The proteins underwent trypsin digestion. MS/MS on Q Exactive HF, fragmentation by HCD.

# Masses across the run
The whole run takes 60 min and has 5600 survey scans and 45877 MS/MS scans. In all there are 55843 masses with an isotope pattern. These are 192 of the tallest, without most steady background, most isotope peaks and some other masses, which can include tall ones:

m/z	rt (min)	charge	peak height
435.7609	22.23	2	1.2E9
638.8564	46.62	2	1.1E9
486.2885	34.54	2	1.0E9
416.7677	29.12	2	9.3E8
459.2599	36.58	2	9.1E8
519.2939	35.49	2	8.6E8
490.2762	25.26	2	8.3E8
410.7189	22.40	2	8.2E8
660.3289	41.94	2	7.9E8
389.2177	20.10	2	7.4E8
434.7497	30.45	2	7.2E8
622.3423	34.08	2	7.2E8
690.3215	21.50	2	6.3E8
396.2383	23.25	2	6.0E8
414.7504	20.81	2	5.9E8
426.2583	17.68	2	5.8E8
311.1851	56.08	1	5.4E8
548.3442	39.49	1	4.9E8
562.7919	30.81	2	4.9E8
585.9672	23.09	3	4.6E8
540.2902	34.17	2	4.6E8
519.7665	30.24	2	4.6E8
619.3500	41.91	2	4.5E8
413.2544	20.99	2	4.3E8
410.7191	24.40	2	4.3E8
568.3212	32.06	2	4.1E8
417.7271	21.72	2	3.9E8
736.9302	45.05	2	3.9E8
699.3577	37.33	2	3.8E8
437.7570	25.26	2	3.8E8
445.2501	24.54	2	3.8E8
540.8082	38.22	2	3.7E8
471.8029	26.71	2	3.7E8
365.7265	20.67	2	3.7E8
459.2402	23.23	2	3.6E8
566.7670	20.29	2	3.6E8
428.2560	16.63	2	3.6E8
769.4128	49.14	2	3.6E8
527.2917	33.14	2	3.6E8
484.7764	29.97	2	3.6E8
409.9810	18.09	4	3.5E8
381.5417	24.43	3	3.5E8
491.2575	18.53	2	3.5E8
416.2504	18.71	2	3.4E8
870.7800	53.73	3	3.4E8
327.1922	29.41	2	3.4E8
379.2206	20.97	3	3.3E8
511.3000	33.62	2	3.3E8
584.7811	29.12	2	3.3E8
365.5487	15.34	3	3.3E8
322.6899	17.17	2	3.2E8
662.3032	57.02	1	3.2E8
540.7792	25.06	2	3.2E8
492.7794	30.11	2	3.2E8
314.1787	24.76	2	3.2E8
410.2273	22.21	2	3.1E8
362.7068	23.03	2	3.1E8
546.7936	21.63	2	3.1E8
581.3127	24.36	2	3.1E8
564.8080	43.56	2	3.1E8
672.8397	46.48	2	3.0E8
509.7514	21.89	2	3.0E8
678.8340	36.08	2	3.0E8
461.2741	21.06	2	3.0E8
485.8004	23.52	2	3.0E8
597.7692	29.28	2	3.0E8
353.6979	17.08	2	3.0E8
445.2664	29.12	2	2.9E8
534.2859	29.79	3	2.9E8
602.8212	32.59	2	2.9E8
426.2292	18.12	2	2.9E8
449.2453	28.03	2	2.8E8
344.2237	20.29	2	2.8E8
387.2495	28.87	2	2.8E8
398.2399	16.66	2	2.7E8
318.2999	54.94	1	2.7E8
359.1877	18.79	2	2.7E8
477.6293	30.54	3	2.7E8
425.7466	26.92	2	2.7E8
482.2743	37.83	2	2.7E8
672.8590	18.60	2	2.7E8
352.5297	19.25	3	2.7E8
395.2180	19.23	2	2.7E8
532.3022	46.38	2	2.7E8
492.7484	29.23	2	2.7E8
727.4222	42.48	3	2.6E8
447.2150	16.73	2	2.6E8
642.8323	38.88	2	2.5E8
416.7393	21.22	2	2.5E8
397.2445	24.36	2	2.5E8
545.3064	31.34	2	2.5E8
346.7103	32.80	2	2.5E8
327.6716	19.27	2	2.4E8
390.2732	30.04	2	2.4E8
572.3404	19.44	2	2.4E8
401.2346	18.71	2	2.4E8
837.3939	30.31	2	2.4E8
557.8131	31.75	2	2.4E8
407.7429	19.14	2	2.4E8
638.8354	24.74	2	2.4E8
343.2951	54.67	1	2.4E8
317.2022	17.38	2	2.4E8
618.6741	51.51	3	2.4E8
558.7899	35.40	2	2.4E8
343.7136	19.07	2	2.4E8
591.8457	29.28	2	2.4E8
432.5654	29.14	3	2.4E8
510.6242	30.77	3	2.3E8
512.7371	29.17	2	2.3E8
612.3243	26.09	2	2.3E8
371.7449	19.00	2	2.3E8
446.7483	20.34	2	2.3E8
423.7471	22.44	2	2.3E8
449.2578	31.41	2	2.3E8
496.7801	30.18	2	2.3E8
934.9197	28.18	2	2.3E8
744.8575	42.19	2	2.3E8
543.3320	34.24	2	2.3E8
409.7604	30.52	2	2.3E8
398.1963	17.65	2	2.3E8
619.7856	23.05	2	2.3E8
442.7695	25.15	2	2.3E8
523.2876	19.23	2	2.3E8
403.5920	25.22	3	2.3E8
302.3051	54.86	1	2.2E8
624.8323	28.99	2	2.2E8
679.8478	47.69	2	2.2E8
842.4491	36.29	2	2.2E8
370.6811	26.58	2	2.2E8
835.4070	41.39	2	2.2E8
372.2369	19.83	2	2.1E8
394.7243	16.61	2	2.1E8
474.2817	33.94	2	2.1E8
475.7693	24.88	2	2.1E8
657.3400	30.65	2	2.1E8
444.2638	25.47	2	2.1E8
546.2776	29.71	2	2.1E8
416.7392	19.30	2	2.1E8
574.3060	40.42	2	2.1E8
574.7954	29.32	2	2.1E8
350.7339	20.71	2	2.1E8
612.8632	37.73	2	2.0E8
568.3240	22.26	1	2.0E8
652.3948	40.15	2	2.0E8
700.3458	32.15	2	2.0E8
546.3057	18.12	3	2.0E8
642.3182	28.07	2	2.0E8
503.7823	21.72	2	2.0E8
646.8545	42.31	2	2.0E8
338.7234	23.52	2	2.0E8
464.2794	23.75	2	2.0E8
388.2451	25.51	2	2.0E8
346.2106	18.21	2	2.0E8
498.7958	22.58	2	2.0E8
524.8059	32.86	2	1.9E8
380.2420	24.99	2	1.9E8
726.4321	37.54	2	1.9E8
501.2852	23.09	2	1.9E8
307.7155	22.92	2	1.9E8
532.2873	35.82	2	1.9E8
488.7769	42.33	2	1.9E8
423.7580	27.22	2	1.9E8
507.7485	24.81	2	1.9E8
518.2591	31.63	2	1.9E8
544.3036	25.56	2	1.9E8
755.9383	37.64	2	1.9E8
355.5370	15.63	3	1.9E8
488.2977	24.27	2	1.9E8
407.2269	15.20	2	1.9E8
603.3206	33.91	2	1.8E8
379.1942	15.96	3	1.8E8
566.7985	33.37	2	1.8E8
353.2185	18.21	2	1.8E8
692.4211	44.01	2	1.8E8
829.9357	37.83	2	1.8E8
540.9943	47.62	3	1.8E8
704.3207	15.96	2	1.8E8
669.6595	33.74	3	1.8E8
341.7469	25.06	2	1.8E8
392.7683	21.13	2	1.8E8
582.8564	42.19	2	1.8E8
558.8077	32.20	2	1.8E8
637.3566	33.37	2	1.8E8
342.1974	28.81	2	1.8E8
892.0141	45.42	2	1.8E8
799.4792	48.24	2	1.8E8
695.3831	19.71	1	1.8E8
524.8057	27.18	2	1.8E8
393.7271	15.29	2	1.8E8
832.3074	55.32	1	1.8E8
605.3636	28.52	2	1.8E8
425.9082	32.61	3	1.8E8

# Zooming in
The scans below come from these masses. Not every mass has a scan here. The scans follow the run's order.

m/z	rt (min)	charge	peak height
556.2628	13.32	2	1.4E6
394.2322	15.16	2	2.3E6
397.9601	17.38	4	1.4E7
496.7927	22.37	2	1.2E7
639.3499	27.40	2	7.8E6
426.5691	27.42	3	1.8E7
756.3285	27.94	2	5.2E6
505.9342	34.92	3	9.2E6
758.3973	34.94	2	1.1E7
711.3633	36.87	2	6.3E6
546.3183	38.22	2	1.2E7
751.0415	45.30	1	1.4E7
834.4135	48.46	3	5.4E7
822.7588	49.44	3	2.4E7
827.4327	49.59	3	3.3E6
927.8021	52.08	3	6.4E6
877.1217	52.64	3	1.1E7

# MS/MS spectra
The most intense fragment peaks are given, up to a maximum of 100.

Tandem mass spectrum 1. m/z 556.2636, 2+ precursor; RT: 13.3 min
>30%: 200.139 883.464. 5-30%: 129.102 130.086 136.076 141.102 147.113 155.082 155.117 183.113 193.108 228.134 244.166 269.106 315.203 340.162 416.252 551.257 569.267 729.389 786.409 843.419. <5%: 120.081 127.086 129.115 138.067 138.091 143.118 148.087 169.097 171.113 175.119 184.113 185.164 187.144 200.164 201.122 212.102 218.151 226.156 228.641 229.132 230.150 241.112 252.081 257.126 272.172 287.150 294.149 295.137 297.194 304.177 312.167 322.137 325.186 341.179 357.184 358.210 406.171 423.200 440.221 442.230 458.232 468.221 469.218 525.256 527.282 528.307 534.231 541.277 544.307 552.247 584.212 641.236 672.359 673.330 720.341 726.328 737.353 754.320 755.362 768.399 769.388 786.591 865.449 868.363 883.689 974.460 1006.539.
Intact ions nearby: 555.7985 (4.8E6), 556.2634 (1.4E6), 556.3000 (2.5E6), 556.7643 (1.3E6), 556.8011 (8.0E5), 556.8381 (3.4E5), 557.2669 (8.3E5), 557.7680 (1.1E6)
Candidate peptides:
1. HMAEDGLNPK (99%)
Matched peaks: {"y1": 147.113, "y2": 244.166, "y3": 358.210, "y5": 528.307, "y8": 843.419, "y9": 974.460, "b2": 269.106, "b5": 584.212, "b6": 641.236, "b7": 754.320, "b8": 868.363, "y1-H2O": 129.102, "y1-NH3": 130.086, "y2-H2O": 226.156, "y3-NH3": 341.179, "y7-NH3": 755.362, "b3-H2O": 322.137, "a2": 241.112, "a7": 726.328}
Probably co-isolated: NLPGGQQTPAK (2+), giving y2 218.151, b2 228.134, y3 315.203, b3 325.186, y4 416.252, y5 544.307, y7 729.389, y8 786.409, y9 883.464

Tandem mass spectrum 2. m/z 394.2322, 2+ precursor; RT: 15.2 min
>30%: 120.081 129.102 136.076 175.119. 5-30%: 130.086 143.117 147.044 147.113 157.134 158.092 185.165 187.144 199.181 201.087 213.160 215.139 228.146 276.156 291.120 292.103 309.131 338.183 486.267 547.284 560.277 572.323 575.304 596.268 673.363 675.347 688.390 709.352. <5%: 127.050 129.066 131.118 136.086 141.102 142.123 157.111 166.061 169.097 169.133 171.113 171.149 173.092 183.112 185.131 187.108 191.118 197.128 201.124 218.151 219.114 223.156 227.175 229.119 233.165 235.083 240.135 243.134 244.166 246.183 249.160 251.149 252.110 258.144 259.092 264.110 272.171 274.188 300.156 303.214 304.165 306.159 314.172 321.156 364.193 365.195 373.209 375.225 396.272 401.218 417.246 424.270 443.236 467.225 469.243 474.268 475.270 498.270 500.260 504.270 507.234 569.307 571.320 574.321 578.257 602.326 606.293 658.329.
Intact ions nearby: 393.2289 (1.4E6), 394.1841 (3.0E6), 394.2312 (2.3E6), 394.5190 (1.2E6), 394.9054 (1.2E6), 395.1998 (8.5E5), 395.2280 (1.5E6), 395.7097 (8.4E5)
Candidate peptides:
1. VLAEVEK (90%)
Matched peaks: {"y1": 147.113, "y2": 276.156, "y3": 375.225, "y4": 504.270, "y5": 575.304, "y6": 688.390, "b2": 213.160, "y1-H2O": 129.102, "y1-NH3": 130.086, "y2-H2O": 258.144, "a2": 185.165}

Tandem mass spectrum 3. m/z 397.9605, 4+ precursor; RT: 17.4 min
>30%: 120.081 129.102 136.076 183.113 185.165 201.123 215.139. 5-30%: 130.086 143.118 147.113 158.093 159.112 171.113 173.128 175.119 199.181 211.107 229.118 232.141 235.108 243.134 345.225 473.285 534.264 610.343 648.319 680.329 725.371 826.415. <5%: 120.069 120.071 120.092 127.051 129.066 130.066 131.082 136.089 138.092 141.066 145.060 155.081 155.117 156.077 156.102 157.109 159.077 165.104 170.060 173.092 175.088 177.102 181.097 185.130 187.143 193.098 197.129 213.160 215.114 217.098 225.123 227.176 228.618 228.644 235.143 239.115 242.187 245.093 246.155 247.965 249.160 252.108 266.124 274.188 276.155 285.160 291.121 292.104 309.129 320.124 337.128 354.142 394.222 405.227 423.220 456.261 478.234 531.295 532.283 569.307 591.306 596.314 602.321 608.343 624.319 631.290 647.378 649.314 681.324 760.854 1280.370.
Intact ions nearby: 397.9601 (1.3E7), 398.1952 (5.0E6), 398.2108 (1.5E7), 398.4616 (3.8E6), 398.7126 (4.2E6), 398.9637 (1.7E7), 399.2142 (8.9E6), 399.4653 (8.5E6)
Candidate peptides:
1. IEVIGNHTDHQLGR (99%)
Matched peaks: {"y1": 175.119, "y2": 232.141, "y3": 345.225, "y4": 473.285, "y5": 610.343, "y6": 725.371, "y7": 826.415, "y11++": 624.319, "b2": 243.134, "y1-H2O": 157.109, "y1-NH3": 158.093, "y2-NH3": 215.114, "y4-NH3": 456.261, "b2-H2O": 225.123, "b6-H2O": 608.343, "a2": 215.139, "int(GNH)": 309.129, "int(HTD)": 354.142}

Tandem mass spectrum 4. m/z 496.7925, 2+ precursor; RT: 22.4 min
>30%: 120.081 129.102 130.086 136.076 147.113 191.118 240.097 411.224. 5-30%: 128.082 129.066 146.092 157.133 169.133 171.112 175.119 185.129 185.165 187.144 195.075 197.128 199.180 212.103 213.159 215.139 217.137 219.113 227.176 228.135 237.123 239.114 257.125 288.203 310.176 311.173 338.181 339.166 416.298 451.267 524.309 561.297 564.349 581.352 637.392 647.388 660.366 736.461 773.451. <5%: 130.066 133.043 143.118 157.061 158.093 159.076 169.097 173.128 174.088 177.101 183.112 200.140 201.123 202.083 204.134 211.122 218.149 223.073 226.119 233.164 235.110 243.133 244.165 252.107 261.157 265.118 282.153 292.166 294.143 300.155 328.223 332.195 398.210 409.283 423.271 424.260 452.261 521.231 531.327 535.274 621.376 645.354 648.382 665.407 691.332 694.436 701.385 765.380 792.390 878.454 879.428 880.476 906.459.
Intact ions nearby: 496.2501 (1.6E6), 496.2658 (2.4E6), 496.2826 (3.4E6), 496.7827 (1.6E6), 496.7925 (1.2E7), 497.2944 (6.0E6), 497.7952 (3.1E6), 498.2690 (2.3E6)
Candidate peptides:
1. QQVLITYK (99%)
Matched peaks: {"y1": 147.113, "y2": 310.176, "y3": 411.224, "y4": 524.309, "y5": 637.392, "y6": 736.461, "b2": 257.125, "y1-H2O": 129.102, "y1-NH3": 130.086, "y2-H2O": 292.166, "b2-H2O": 239.114, "b2-NH3": 240.097, "b3-H2O": 338.181, "b3-NH3": 339.166, "b4-H2O": 451.267, "b5-H2O": 564.349, "int(LIT)": 328.223, "immonium Y": 136.076}

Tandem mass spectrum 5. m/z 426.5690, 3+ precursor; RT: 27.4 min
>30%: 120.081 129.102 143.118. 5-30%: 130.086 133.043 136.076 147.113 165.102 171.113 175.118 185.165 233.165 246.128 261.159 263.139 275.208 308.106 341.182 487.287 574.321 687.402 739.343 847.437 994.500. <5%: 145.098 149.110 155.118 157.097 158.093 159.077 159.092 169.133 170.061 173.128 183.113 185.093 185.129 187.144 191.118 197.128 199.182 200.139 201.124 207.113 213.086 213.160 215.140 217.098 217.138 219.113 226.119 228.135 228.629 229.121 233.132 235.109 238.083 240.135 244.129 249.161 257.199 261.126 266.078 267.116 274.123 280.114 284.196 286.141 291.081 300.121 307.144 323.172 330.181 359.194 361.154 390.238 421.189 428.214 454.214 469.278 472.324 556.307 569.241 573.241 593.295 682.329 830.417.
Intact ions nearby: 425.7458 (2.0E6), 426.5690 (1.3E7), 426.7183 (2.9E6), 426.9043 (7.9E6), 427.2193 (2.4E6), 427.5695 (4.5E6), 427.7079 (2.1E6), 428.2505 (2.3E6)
Candidate peptides:
1. AVIFC[Carbamidomethyl]LSPDKK (99%)
Matched peaks: {"y1": 147.113, "y2": 275.208, "y3": 390.238, "y4": 487.287, "y5": 574.321, "y6": 687.402, "y7": 847.437, "y8": 994.500, "b2": 171.113, "b3": 284.196, "y1-H2O": 129.102, "y1-NH3": 130.086, "y2-H2O": 257.199, "y4-H2O": 469.278, "y5-H2O": 556.307, "y7-NH3": 830.417, "a2": 143.118, "int(SP-CO)": 157.097, "int(LS-CO)": 173.128, "int(LS-H2O)": 183.113, "int(SP)": 185.093, "int(VI-CO)": 185.165, "int(LS)": 201.124, "int(PD)": 213.086, "int(VI)": 213.160, "int(IF-CO)": 233.165, "int(DK)": 244.129, "int(C[Carbamidomethyl]L-CO)": 246.128, "int(IF)": 261.159, "int(C[Carbamidomethyl]L)": 274.123, "int(FC[Carbamidomethyl]-CO)": 280.114, "int(SPD)": 300.121, "int(FC[Carbamidomethyl])": 308.106, "int(PDK)": 341.182, "int(C[Carbamidomethyl]LS)": 361.154, "int(IFC[Carbamidomethyl])": 421.189, "int(SPDK)": 428.214, "immonium F": 120.081, "immonium C(cam)": 133.043}

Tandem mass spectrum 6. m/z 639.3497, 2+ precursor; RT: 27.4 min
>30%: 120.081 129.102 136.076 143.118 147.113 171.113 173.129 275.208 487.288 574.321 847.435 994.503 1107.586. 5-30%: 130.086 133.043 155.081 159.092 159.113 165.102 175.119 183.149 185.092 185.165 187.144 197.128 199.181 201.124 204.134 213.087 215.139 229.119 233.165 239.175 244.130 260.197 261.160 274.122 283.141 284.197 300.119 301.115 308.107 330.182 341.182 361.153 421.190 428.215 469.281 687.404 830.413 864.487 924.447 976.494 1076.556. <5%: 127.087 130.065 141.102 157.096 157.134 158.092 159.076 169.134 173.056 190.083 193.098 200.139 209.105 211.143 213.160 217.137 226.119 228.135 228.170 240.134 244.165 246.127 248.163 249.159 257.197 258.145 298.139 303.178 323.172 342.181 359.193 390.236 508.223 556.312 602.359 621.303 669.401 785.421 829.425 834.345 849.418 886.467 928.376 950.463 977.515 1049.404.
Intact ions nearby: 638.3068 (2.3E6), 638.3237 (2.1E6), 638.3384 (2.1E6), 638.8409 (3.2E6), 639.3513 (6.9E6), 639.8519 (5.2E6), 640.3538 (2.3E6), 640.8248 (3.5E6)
The same neutral mass as scan 5, at another charge and at about the same time. The peaks in common include scan 5's y1, y2, y3, y4, y5, y6, y7 and y8.
Candidate peptides:
1. AVIFC[Carbamidomethyl]LSPDKK (99%)
Matched peaks: {"y1": 147.113, "y2": 275.208, "y3": 390.236, "y4": 487.288, "y5": 574.321, "y6": 687.404, "y7": 847.435, "y8": 994.503, "y9": 1107.586, "b2": 171.113, "b3": 284.197, "y1-H2O": 129.102, "y1-NH3": 130.086, "y2-H2O": 257.197, "y4-H2O": 469.281, "y5-H2O": 556.312, "y7-H2O": 829.425, "y7-NH3": 830.413, "y8-H2O": 976.494, "a2": 143.118, "int(SP-CO)": 157.096, "int(LS-CO)": 173.129, "int(SP)": 185.092, "int(VI-CO)": 185.165, "int(LS)": 201.124, "int(PD)": 213.087, "int(VI)": 213.160, "int(IF-CO)": 233.165, "int(DK)": 244.130, "int(C[Carbamidomethyl]L-CO)": 246.127, "int(IF)": 261.160, "int(C[Carbamidomethyl]L)": 274.122, "int(SPD)": 300.119, "int(FC[Carbamidomethyl])": 308.107, "int(PDK)": 341.182, "int(C[Carbamidomethyl]LS)": 361.153, "int(IFC[Carbamidomethyl])": 421.190, "int(SPDK)": 428.215, "int(FC[Carbamidomethyl]LS)": 508.223, "immonium F": 120.081, "immonium C(cam)": 133.043}

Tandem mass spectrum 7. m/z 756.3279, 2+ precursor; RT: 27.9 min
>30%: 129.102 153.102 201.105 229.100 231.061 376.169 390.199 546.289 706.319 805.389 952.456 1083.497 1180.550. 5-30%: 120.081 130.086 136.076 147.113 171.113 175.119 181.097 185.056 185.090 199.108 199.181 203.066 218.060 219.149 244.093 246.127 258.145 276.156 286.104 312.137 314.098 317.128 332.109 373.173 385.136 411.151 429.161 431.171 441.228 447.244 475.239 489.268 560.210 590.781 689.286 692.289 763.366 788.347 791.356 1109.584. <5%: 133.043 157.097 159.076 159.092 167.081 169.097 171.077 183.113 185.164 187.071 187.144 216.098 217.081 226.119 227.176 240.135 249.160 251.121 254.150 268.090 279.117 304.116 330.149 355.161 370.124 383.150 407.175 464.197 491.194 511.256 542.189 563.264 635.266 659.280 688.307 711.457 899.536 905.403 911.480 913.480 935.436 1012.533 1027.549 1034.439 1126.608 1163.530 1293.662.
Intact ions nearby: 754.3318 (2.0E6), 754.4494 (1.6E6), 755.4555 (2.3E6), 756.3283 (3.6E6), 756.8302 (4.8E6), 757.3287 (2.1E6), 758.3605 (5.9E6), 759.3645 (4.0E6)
Candidate peptides:
1. DDTPMFVC[Carbamidomethyl]GVNEK (99%)
Matched peaks: {"y1": 147.113, "y2": 276.156, "y3": 390.199, "y4": 489.268, "y5": 546.289, "y6": 706.319, "y7": 805.389, "y8": 952.456, "y9": 1083.497, "y10": 1180.550, "y10++": 590.781, "b2": 231.061, "b3": 332.109, "b4": 429.161, "y1-H2O": 129.102, "y1-NH3": 130.086, "y2-H2O": 258.145, "y3-NH3": 373.173, "y6-H2O": 688.307, "y6-NH3": 689.286, "y8-NH3": 935.436, "y10-NH3": 1163.530, "b3-H2O": 314.098, "b4-H2O": 411.151, "b5-H2O": 542.189, "a2": 203.066, "a3": 304.116, "int(GV)": 157.097, "int(TP-CO)": 171.113, "int(TP-H2O)": 181.097, "int(TP)": 199.108, "int(PM-CO)": 201.105, "int(NE-CO)": 216.098, "int(DT)": 217.081, "int(C[Carbamidomethyl]G)": 218.060, "int(PM)": 229.100, "int(NE)": 244.093, "int(MF-CO)": 251.121, "int(MF)": 279.117, "int(TPM-H2O)": 312.137, "int(VC[Carbamidomethyl]G)": 317.128, "int(TPM)": 330.149, "int(PMF)": 376.169, "int(FVC[Carbamidomethyl])": 407.175, "int(C[Carbamidomethyl]GVN)": 431.171, "int(FVC[Carbamidomethyl]G)": 464.197, "int(PMFV)": 475.239, "int(PMFVC[Carbamidomethyl])": 635.266, "int(PMFVC[Carbamidomethyl]G)": 692.289, "immonium F": 120.081, "immonium C(cam)": 133.043}

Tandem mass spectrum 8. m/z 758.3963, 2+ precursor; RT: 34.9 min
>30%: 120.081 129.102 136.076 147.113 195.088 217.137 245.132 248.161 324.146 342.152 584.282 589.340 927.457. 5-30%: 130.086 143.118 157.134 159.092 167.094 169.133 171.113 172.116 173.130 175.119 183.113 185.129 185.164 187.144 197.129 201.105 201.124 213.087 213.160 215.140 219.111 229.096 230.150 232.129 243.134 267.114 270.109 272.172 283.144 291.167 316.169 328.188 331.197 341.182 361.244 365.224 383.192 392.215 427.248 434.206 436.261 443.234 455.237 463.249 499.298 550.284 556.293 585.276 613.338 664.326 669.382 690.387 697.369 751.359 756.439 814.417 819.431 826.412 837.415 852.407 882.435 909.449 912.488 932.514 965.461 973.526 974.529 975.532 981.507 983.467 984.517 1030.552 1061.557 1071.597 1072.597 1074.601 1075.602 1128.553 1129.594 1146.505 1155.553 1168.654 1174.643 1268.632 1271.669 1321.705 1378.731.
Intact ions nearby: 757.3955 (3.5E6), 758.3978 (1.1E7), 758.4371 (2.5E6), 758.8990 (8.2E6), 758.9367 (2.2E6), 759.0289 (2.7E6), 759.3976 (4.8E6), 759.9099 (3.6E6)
Candidate peptides:
1. HGFLEIETPMLTK (99%)
Matched peaks: {"y1": 147.113, "y2": 248.161, "y3": 361.244, "y5": 589.340, "y6": 690.387, "y7": 819.431, "y8": 932.514, "y9": 1061.557, "y10": 1174.643, "y11": 1321.705, "y12": 1378.731, "b2": 195.088, "b4": 455.237, "b5": 584.282, "b6": 697.369, "b7": 826.412, "b8": 927.457, "b10": 1155.553, "b11": 1268.632, "y1-H2O": 129.102, "y1-NH3": 130.086, "y2-H2O": 230.150, "b3-H2O": 324.146, "b8-H2O": 909.449, "a2": 167.094, "a4": 427.248, "a5": 556.293, "int(LT-CO)": 187.144, "int(LT-H2O)": 197.129, "int(LT)": 215.140, "int(ML-CO)": 217.137, "int(LE)": 243.134, "int(ML)": 245.132, "int(TPML)": 443.234, "immonium F": 120.081}

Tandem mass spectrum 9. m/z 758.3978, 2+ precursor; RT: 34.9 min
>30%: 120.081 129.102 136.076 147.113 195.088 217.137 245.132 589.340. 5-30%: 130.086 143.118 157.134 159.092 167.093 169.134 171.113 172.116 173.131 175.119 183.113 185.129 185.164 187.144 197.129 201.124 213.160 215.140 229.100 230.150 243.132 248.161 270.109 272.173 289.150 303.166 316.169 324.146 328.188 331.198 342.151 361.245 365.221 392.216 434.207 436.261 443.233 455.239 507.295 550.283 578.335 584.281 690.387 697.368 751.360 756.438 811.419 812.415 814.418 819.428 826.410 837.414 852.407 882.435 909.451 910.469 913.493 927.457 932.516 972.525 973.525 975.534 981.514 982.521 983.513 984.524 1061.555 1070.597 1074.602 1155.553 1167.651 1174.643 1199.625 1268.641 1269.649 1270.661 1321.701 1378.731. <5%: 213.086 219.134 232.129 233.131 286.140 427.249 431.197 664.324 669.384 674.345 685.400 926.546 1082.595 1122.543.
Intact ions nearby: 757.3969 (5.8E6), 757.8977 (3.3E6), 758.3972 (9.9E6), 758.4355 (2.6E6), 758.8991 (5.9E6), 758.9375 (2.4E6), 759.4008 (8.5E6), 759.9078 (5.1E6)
Same precursor as scan 8 and at about the same time. Shared peaks include that scan's y5, y6, y7, y8, y9, y10, y11 and y12.
Candidate peptides:
1. HGFLEIETPMLTK (99%)
Matched peaks: {"y1": 147.113, "y2": 248.161, "y3": 361.245, "y5": 589.340, "y6": 690.387, "y7": 819.428, "y8": 932.516, "y9": 1061.555, "y10": 1174.643, "y11": 1321.701, "y12": 1378.731, "b2": 195.088, "b4": 455.239, "b5": 584.281, "b6": 697.368, "b7": 826.410, "b8": 927.457, "b10": 1155.553, "b11": 1268.641, "y1-H2O": 129.102, "y1-NH3": 130.086, "y2-H2O": 230.150, "b3-H2O": 324.146, "b8-H2O": 909.451, "a2": 167.093, "int(TPML)": 443.233, "immonium F": 120.081, "b11 iso1": 1269.649}

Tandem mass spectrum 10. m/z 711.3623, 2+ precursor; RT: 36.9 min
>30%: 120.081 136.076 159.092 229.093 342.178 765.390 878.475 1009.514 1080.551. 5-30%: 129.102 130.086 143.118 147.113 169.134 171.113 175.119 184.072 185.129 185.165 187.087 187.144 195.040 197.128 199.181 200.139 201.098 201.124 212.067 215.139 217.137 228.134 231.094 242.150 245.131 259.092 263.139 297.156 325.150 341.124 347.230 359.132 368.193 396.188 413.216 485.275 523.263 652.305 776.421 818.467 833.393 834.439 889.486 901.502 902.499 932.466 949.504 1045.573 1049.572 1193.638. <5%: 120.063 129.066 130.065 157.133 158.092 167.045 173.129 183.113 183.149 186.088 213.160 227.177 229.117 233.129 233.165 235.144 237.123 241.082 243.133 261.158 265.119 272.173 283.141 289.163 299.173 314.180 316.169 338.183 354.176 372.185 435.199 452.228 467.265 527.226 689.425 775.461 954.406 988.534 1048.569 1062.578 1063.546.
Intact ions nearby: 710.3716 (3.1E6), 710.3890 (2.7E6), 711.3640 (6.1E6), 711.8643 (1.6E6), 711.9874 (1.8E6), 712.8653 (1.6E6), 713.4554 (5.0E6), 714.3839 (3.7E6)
Candidate peptides:
1. NNIAMLLEANYR (99%)
Matched peaks: {"y1": 175.119, "y2": 338.183, "y3": 452.228, "y4": 523.263, "y5": 652.305, "y6": 765.390, "y7": 878.475, "y8": 1009.514, "y9": 1080.551, "y10": 1193.638, "b2": 229.093, "b3": 342.178, "b4": 413.216, "y1-NH3": 158.092, "y3-NH3": 435.199, "b2-NH3": 212.067, "b3-NH3": 325.150, "b4-NH3": 396.188, "b5-NH3": 527.226, "a2": 201.098, "a3": 314.180, "int(IA-CO)": 157.133, "int(IA)": 185.129, "int(AN)": 186.088, "int(LL-CO)": 199.181, "int(NI-CO)": 200.139, "int(LE-CO)": 215.139, "int(ML-CO)": 217.137, "int(LL)": 227.177, "int(NI)": 228.134, "int(LE)": 243.133, "int(ML)": 245.131, "int(NIA)": 299.173, "int(IAM)": 316.169, "immonium Y": 136.076}

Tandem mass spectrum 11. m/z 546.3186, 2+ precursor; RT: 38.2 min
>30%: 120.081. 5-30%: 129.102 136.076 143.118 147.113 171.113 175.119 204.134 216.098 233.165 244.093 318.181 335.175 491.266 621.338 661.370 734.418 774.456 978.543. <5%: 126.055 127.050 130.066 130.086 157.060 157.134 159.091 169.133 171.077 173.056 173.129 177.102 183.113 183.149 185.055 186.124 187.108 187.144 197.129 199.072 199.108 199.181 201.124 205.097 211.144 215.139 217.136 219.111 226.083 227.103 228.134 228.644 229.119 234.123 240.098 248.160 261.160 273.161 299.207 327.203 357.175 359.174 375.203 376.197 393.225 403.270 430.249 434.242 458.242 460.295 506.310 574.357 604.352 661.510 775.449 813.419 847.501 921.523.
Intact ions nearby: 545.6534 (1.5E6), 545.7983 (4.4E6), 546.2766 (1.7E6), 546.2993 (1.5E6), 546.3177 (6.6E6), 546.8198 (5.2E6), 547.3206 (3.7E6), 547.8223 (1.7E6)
Candidate peptides:
1. IGFIGIGVMGK (99%)
Matched peaks: {"y1": 147.113, "y2": 204.134, "y3": 335.175, "y4": 434.242, "y5": 491.266, "y6": 604.352, "y7": 661.370, "y8": 774.456, "y9": 921.523, "y10": 978.543, "b2": 171.113, "b3": 318.181, "y1-H2O": 129.102, "y1-NH3": 130.086, "y2-H2O": 186.124, "y2-NH3": 187.108, "a2": 143.118, "int(GF-CO)": 177.102, "int(GF)": 205.097, "int(GIG)": 228.134, "int(FI-CO)": 233.165, "int(FI)": 261.160, "int(GIGV)": 327.203, "int(GFIG)": 375.203, "immonium F": 120.081}

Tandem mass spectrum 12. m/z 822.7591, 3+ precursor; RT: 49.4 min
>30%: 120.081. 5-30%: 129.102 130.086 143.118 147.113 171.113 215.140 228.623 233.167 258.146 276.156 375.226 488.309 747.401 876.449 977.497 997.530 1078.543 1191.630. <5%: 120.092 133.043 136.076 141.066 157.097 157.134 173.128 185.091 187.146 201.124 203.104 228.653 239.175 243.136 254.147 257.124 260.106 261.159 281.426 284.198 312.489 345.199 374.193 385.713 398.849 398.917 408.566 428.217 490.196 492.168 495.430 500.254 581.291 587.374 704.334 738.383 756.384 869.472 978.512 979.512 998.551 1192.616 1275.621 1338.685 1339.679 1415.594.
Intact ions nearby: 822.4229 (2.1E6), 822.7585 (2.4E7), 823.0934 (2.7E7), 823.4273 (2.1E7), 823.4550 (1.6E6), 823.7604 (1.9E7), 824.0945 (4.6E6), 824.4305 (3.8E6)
Candidate peptides:
1. VALENAASIAGMFLTTEC[Carbamidomethyl]VIVEK (99%)
Matched peaks: {"y1": 147.113, "y2": 276.156, "y3": 375.226, "y4": 488.309, "y5": 587.374, "y6": 747.401, "y7": 876.449, "y8": 977.497, "y9": 1078.543, "y10": 1191.630, "y11": 1338.685, "b2": 171.113, "b3": 284.198, "b8": 756.384, "b9": 869.472, "b11": 997.530, "b13": 1275.621, "y1-H2O": 129.102, "y1-NH3": 130.086, "y2-H2O": 258.146, "b6-NH3": 581.291, "b8-H2O": 738.383, "b11-H2O": 979.512, "a2": 143.118, "int(SI-CO)": 173.128, "int(TT-H2O)": 185.091, "int(LT-CO)": 187.146, "int(SI)": 201.124, "int(TT)": 203.104, "int(LT)": 215.140, "int(FL-CO)": 233.167, "int(LE)": 243.136, "int(NAA)": 257.124, "int(C[Carbamidomethyl]V)": 260.106, "int(FL)": 261.159, "int(ALEN)": 428.217, "int(TEC[Carbamidomethyl]V)": 490.196, "immonium F": 120.081, "immonium C(cam)": 133.043, "y11 iso1": 1339.679}

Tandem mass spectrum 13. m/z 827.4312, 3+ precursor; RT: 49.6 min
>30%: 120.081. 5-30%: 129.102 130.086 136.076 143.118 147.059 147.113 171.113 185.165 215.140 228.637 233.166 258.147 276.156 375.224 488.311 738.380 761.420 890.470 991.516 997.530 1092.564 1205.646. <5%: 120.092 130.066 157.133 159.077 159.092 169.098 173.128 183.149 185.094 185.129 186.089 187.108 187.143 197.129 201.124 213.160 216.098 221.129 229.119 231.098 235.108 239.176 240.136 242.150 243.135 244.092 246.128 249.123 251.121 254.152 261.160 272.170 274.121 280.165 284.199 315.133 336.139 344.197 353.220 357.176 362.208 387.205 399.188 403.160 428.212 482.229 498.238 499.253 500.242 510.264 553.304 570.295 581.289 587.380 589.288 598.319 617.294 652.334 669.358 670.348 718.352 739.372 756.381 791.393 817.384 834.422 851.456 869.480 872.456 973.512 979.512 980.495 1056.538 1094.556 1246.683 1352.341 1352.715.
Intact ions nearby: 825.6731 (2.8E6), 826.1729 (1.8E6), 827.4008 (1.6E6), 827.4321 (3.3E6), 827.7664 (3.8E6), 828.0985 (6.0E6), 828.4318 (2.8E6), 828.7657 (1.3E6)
Relative to scan 12, the neutral mass is about 14.02 Da heavier. Recurring here: scan 12's b8, b9, b11, y1, y2, y3, y4 and y5. Moved by the same mass: that scan's y6 to 761.420, y7 to 890.470, y8 to 991.516, y9 to 1092.564, y10 to 1205.646.
Candidate peptides:
1. VALENAASIAGMFLTTEC[Propionamide]VIVEK (90%)
Matched peaks: {"y1": 147.113, "y2": 276.156, "y3": 375.224, "y4": 488.311, "y5": 587.380, "y6": 761.420, "y7": 890.470, "y8": 991.516, "y9": 1092.564, "y10": 1205.646, "y11": 1352.715, "b2": 171.113, "b3": 284.199, "b6": 598.319, "b7": 669.358, "b8": 756.381, "b9": 869.480, "b11": 997.530, "y1-H2O": 129.102, "y1-NH3": 130.086, "y2-H2O": 258.147, "y2-NH3++": 130.066, "y7-H2O": 872.456, "y8-H2O": 973.512, "b5-NH3": 510.264, "b6-NH3": 581.289, "b7-NH3": 652.334, "b8-H2O": 738.380, "b8-NH3": 739.372, "b9-H2O": 851.456, "b11-H2O": 979.512, "b11-NH3": 980.495, "a2": 143.118, "int(AL-CO)": 157.133, "int(AS)": 159.077, "int(SI-CO)": 173.128, "int(AL)": 185.129, "int(VI-CO)": 185.165, "int(NA)": 186.089, "int(LT-CO)": 187.143, "int(LT-H2O)": 197.129, "int(SI)": 201.124, "int(VI)": 213.160, "int(LT)": 215.140, "int(EN-CO)": 216.098, "int(VE)": 229.119, "int(TE)": 231.098, "int(FL-CO)": 233.166, "int(IAG)": 242.150, "int(LE)": 243.135, "int(EN)": 244.092, "int(C[Propionamide]V-CO)": 246.128, "int(FL)": 261.160, "int(C[Propionamide]V)": 274.121, "int(ENA)": 315.133, "int(GMF)": 336.139, "int(FLT-H2O)": 344.197, "int(LEN)": 357.176, "int(FLT)": 362.208, "int(C[Propionamide]VI)": 387.205, "int(ALEN)": 428.212, "immonium F": 120.081}

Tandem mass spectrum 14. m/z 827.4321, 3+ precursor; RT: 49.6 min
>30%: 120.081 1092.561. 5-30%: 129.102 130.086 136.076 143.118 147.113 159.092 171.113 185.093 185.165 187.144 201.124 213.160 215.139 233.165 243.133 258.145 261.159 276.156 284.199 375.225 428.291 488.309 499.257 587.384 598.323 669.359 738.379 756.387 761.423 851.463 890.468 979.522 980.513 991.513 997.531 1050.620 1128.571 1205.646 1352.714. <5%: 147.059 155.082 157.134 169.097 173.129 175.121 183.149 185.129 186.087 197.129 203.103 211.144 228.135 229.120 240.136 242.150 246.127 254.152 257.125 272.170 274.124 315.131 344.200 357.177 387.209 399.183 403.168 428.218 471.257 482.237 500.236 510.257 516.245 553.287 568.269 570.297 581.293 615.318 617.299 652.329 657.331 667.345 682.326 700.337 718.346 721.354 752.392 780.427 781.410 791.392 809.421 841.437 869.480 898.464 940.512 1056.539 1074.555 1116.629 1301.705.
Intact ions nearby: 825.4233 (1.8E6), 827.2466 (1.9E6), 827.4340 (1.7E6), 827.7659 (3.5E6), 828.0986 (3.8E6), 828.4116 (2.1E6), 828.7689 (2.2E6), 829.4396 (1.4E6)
The same precursor as scan 13 and at about the same time. Shared peaks include that scan's y4, y5, y6, y7, y8, y9, y10 and y11.
Candidate peptides:
1. VALENAASIAGMFLTTEC[Propionamide]VIVEK (90%)
Matched peaks: {"y1": 147.113, "y2": 276.156, "y3": 375.225, "y4": 488.309, "y5": 587.384, "y6": 761.423, "y7": 890.468, "y8": 991.513, "y9": 1092.561, "y10": 1205.646, "y11": 1352.714, "b2": 171.113, "b3": 284.199, "b6": 598.323, "b7": 669.359, "b8": 756.387, "b9": 869.480, "b10": 940.512, "b11": 997.531, "b12": 1128.571, "y1-H2O": 129.102, "y1-NH3": 130.086, "y2-H2O": 258.145, "y9-H2O": 1074.555, "b5-NH3": 510.257, "b6-NH3": 581.293, "b7-NH3": 652.329, "b8-H2O": 738.379, "b9-H2O": 851.463, "b11-H2O": 979.522, "b11-NH3": 980.513, "a2": 143.118, "int(AL-CO)": 157.134, "int(SI-CO)": 173.129, "int(TT-H2O)": 185.093, "int(AL)": 185.129, "int(VI-CO)": 185.165, "int(NA)": 186.087, "int(LT-CO)": 187.144, "int(LT-H2O)": 197.129, "int(SI)": 201.124, "int(TT)": 203.103, "int(VI)": 213.160, "int(LT)": 215.139, "int(VE)": 229.120, "int(FL-CO)": 233.165, "int(IAG)": 242.150, "int(LE)": 243.133, "int(C[Propionamide]V-CO)": 246.127, "int(NAA)": 257.125, "int(FL)": 261.159, "int(C[Propionamide]V)": 274.124, "int(ENA)": 315.131, "int(LEN)": 357.177, "int(C[Propionamide]VI)": 387.209, "int(EC[Propionamide]V)": 403.168, "immonium F": 120.081}

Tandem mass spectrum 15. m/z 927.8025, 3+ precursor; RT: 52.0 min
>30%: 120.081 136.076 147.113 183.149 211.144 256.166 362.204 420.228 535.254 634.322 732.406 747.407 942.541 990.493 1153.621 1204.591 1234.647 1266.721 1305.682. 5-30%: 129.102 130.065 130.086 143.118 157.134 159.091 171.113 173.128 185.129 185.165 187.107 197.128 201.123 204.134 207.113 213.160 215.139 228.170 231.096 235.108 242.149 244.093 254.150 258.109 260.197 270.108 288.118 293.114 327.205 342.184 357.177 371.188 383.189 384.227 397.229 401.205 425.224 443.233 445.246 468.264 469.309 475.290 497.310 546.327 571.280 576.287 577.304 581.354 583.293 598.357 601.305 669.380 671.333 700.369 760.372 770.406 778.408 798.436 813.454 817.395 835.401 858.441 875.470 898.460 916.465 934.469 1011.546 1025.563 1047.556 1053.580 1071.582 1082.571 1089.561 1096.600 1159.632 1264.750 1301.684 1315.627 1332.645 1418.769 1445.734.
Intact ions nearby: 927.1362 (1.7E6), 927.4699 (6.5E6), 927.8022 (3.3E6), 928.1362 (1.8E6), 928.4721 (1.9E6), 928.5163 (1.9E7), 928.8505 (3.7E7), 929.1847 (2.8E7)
Candidate peptides:
1. FSPLMTSAVLGTEIQDVDQLVDC[Carbamidomethyl]LK isolated at M+2 (99%)
Matched peaks: {"y1": 147.113, "y2": 260.197, "y3": 420.228, "y4": 535.254, "y5": 634.322, "y6": 747.407, "y7": 875.470, "y8": 990.493, "y9": 1089.561, "y10": 1204.591, "y11": 1332.645, "y12": 1445.734, "b2": 235.108, "b4": 445.246, "b5": 576.287, "b8": 835.401, "b9": 934.469, "b10": 1047.556, "y1-H2O": 129.102, "y1-NH3": 130.086, "y7-NH3": 858.441, "y11-NH3": 1315.627, "b8-H2O": 817.395, "b9-H2O": 916.465, "a2": 207.113, "int(GTE-H2O)": 270.108, "int(GTE)": 288.118, "int(PLM)": 342.184, "int(IQD)": 357.177, "int(LGTE)": 401.205, "int(PLMT)": 443.233, "int(PLMTSA)": 601.305, "immonium F": 120.081}

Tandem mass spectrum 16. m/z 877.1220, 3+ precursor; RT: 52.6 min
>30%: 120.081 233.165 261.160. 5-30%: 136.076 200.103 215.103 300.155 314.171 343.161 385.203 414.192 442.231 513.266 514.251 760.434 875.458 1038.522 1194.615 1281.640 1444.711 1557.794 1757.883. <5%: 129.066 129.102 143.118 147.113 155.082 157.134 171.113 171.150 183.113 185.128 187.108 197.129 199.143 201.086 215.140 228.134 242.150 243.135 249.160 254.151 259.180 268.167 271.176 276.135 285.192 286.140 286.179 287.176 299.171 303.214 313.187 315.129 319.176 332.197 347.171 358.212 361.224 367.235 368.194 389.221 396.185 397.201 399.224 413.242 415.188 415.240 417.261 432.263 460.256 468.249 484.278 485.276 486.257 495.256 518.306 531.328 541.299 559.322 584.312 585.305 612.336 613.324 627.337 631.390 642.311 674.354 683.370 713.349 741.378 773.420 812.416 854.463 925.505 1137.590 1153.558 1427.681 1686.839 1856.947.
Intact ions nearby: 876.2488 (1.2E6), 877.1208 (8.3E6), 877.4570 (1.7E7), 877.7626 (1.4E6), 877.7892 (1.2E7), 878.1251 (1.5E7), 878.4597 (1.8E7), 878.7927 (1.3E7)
Candidate peptides:
1. FLAGAVDVVAEIYSGVYDELTNRK (99%)
Matched peaks: {"y1": 147.113, "y2": 303.214, "y3": 417.261, "y4": 518.306, "y5": 631.390, "y6": 760.434, "y7": 875.458, "y8": 1038.522, "y9": 1137.590, "y10": 1194.615, "y11": 1281.640, "y12": 1444.711, "y13": 1557.794, "y14": 1686.839, "y15": 1757.883, "y16": 1856.947, "b2": 261.160, "b3": 332.197, "b4": 389.221, "b5": 460.256, "b6": 559.322, "b7": 674.354, "b8": 773.420, "y1-H2O": 129.102, "y12-NH3": 1427.681, "b10-H2O": 925.505, "a2": 233.165, "a4": 361.224, "a5": 432.263, "a6": 531.328, "int(AG)": 129.066, "int(AV-CO)": 143.118, "int(LA-CO)": 157.134, "int(AV)": 171.113, "int(VV-CO)": 171.150, "int(LA)": 185.128, "int(VD-CO)": 187.108, "int(LT-H2O)": 197.129, "int(VV)": 199.143, "int(AGA)": 200.103, "int(AE)": 201.086, "int(VD)": 215.103, "int(LT)": 215.140, "int(GAV)": 228.134, "int(LAG)": 242.150, "int(EI)": 243.135, "int(AVD)": 286.140, "int(AGAV)": 299.171, "int(VAE)": 300.155, "int(LAGA)": 313.187, "int(VDV)": 314.171, "int(GAVD)": 343.161, "int(VVAE)": 399.224, "int(VDVV)": 413.242, "immonium F": 120.081, "immonium Y": 136.076}

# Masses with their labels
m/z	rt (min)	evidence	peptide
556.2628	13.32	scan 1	HMAEDGLNPK
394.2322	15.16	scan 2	VLAEVEK
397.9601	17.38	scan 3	IEVIGNHTDHQLGR
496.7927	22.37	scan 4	QQVLITYK
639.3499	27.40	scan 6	AVIFC[Carbamidomethyl]LSPDKK
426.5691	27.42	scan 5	AVIFC[Carbamidomethyl]LSPDKK
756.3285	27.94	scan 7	DDTPMFVC[Carbamidomethyl]GVNEK
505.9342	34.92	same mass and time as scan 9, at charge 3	HGFLEIETPMLTK
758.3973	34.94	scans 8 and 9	HGFLEIETPMLTK
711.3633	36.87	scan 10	NNIAMLLEANYR
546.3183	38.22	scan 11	IGFIGIGVMGK
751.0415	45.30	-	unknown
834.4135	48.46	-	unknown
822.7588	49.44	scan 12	VALENAASIAGMFLTTEC[Carbamidomethyl]VIVEK
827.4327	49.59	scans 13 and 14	VALENAASIAGMFLTTEC[Propionamide]VIVEK
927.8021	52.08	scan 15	FSPLMTSAVLGTEIQDVDQLVDC[Carbamidomethyl]LK isolated at M+2
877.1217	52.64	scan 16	FLAGAVDVVAEIYSGVYDELTNRK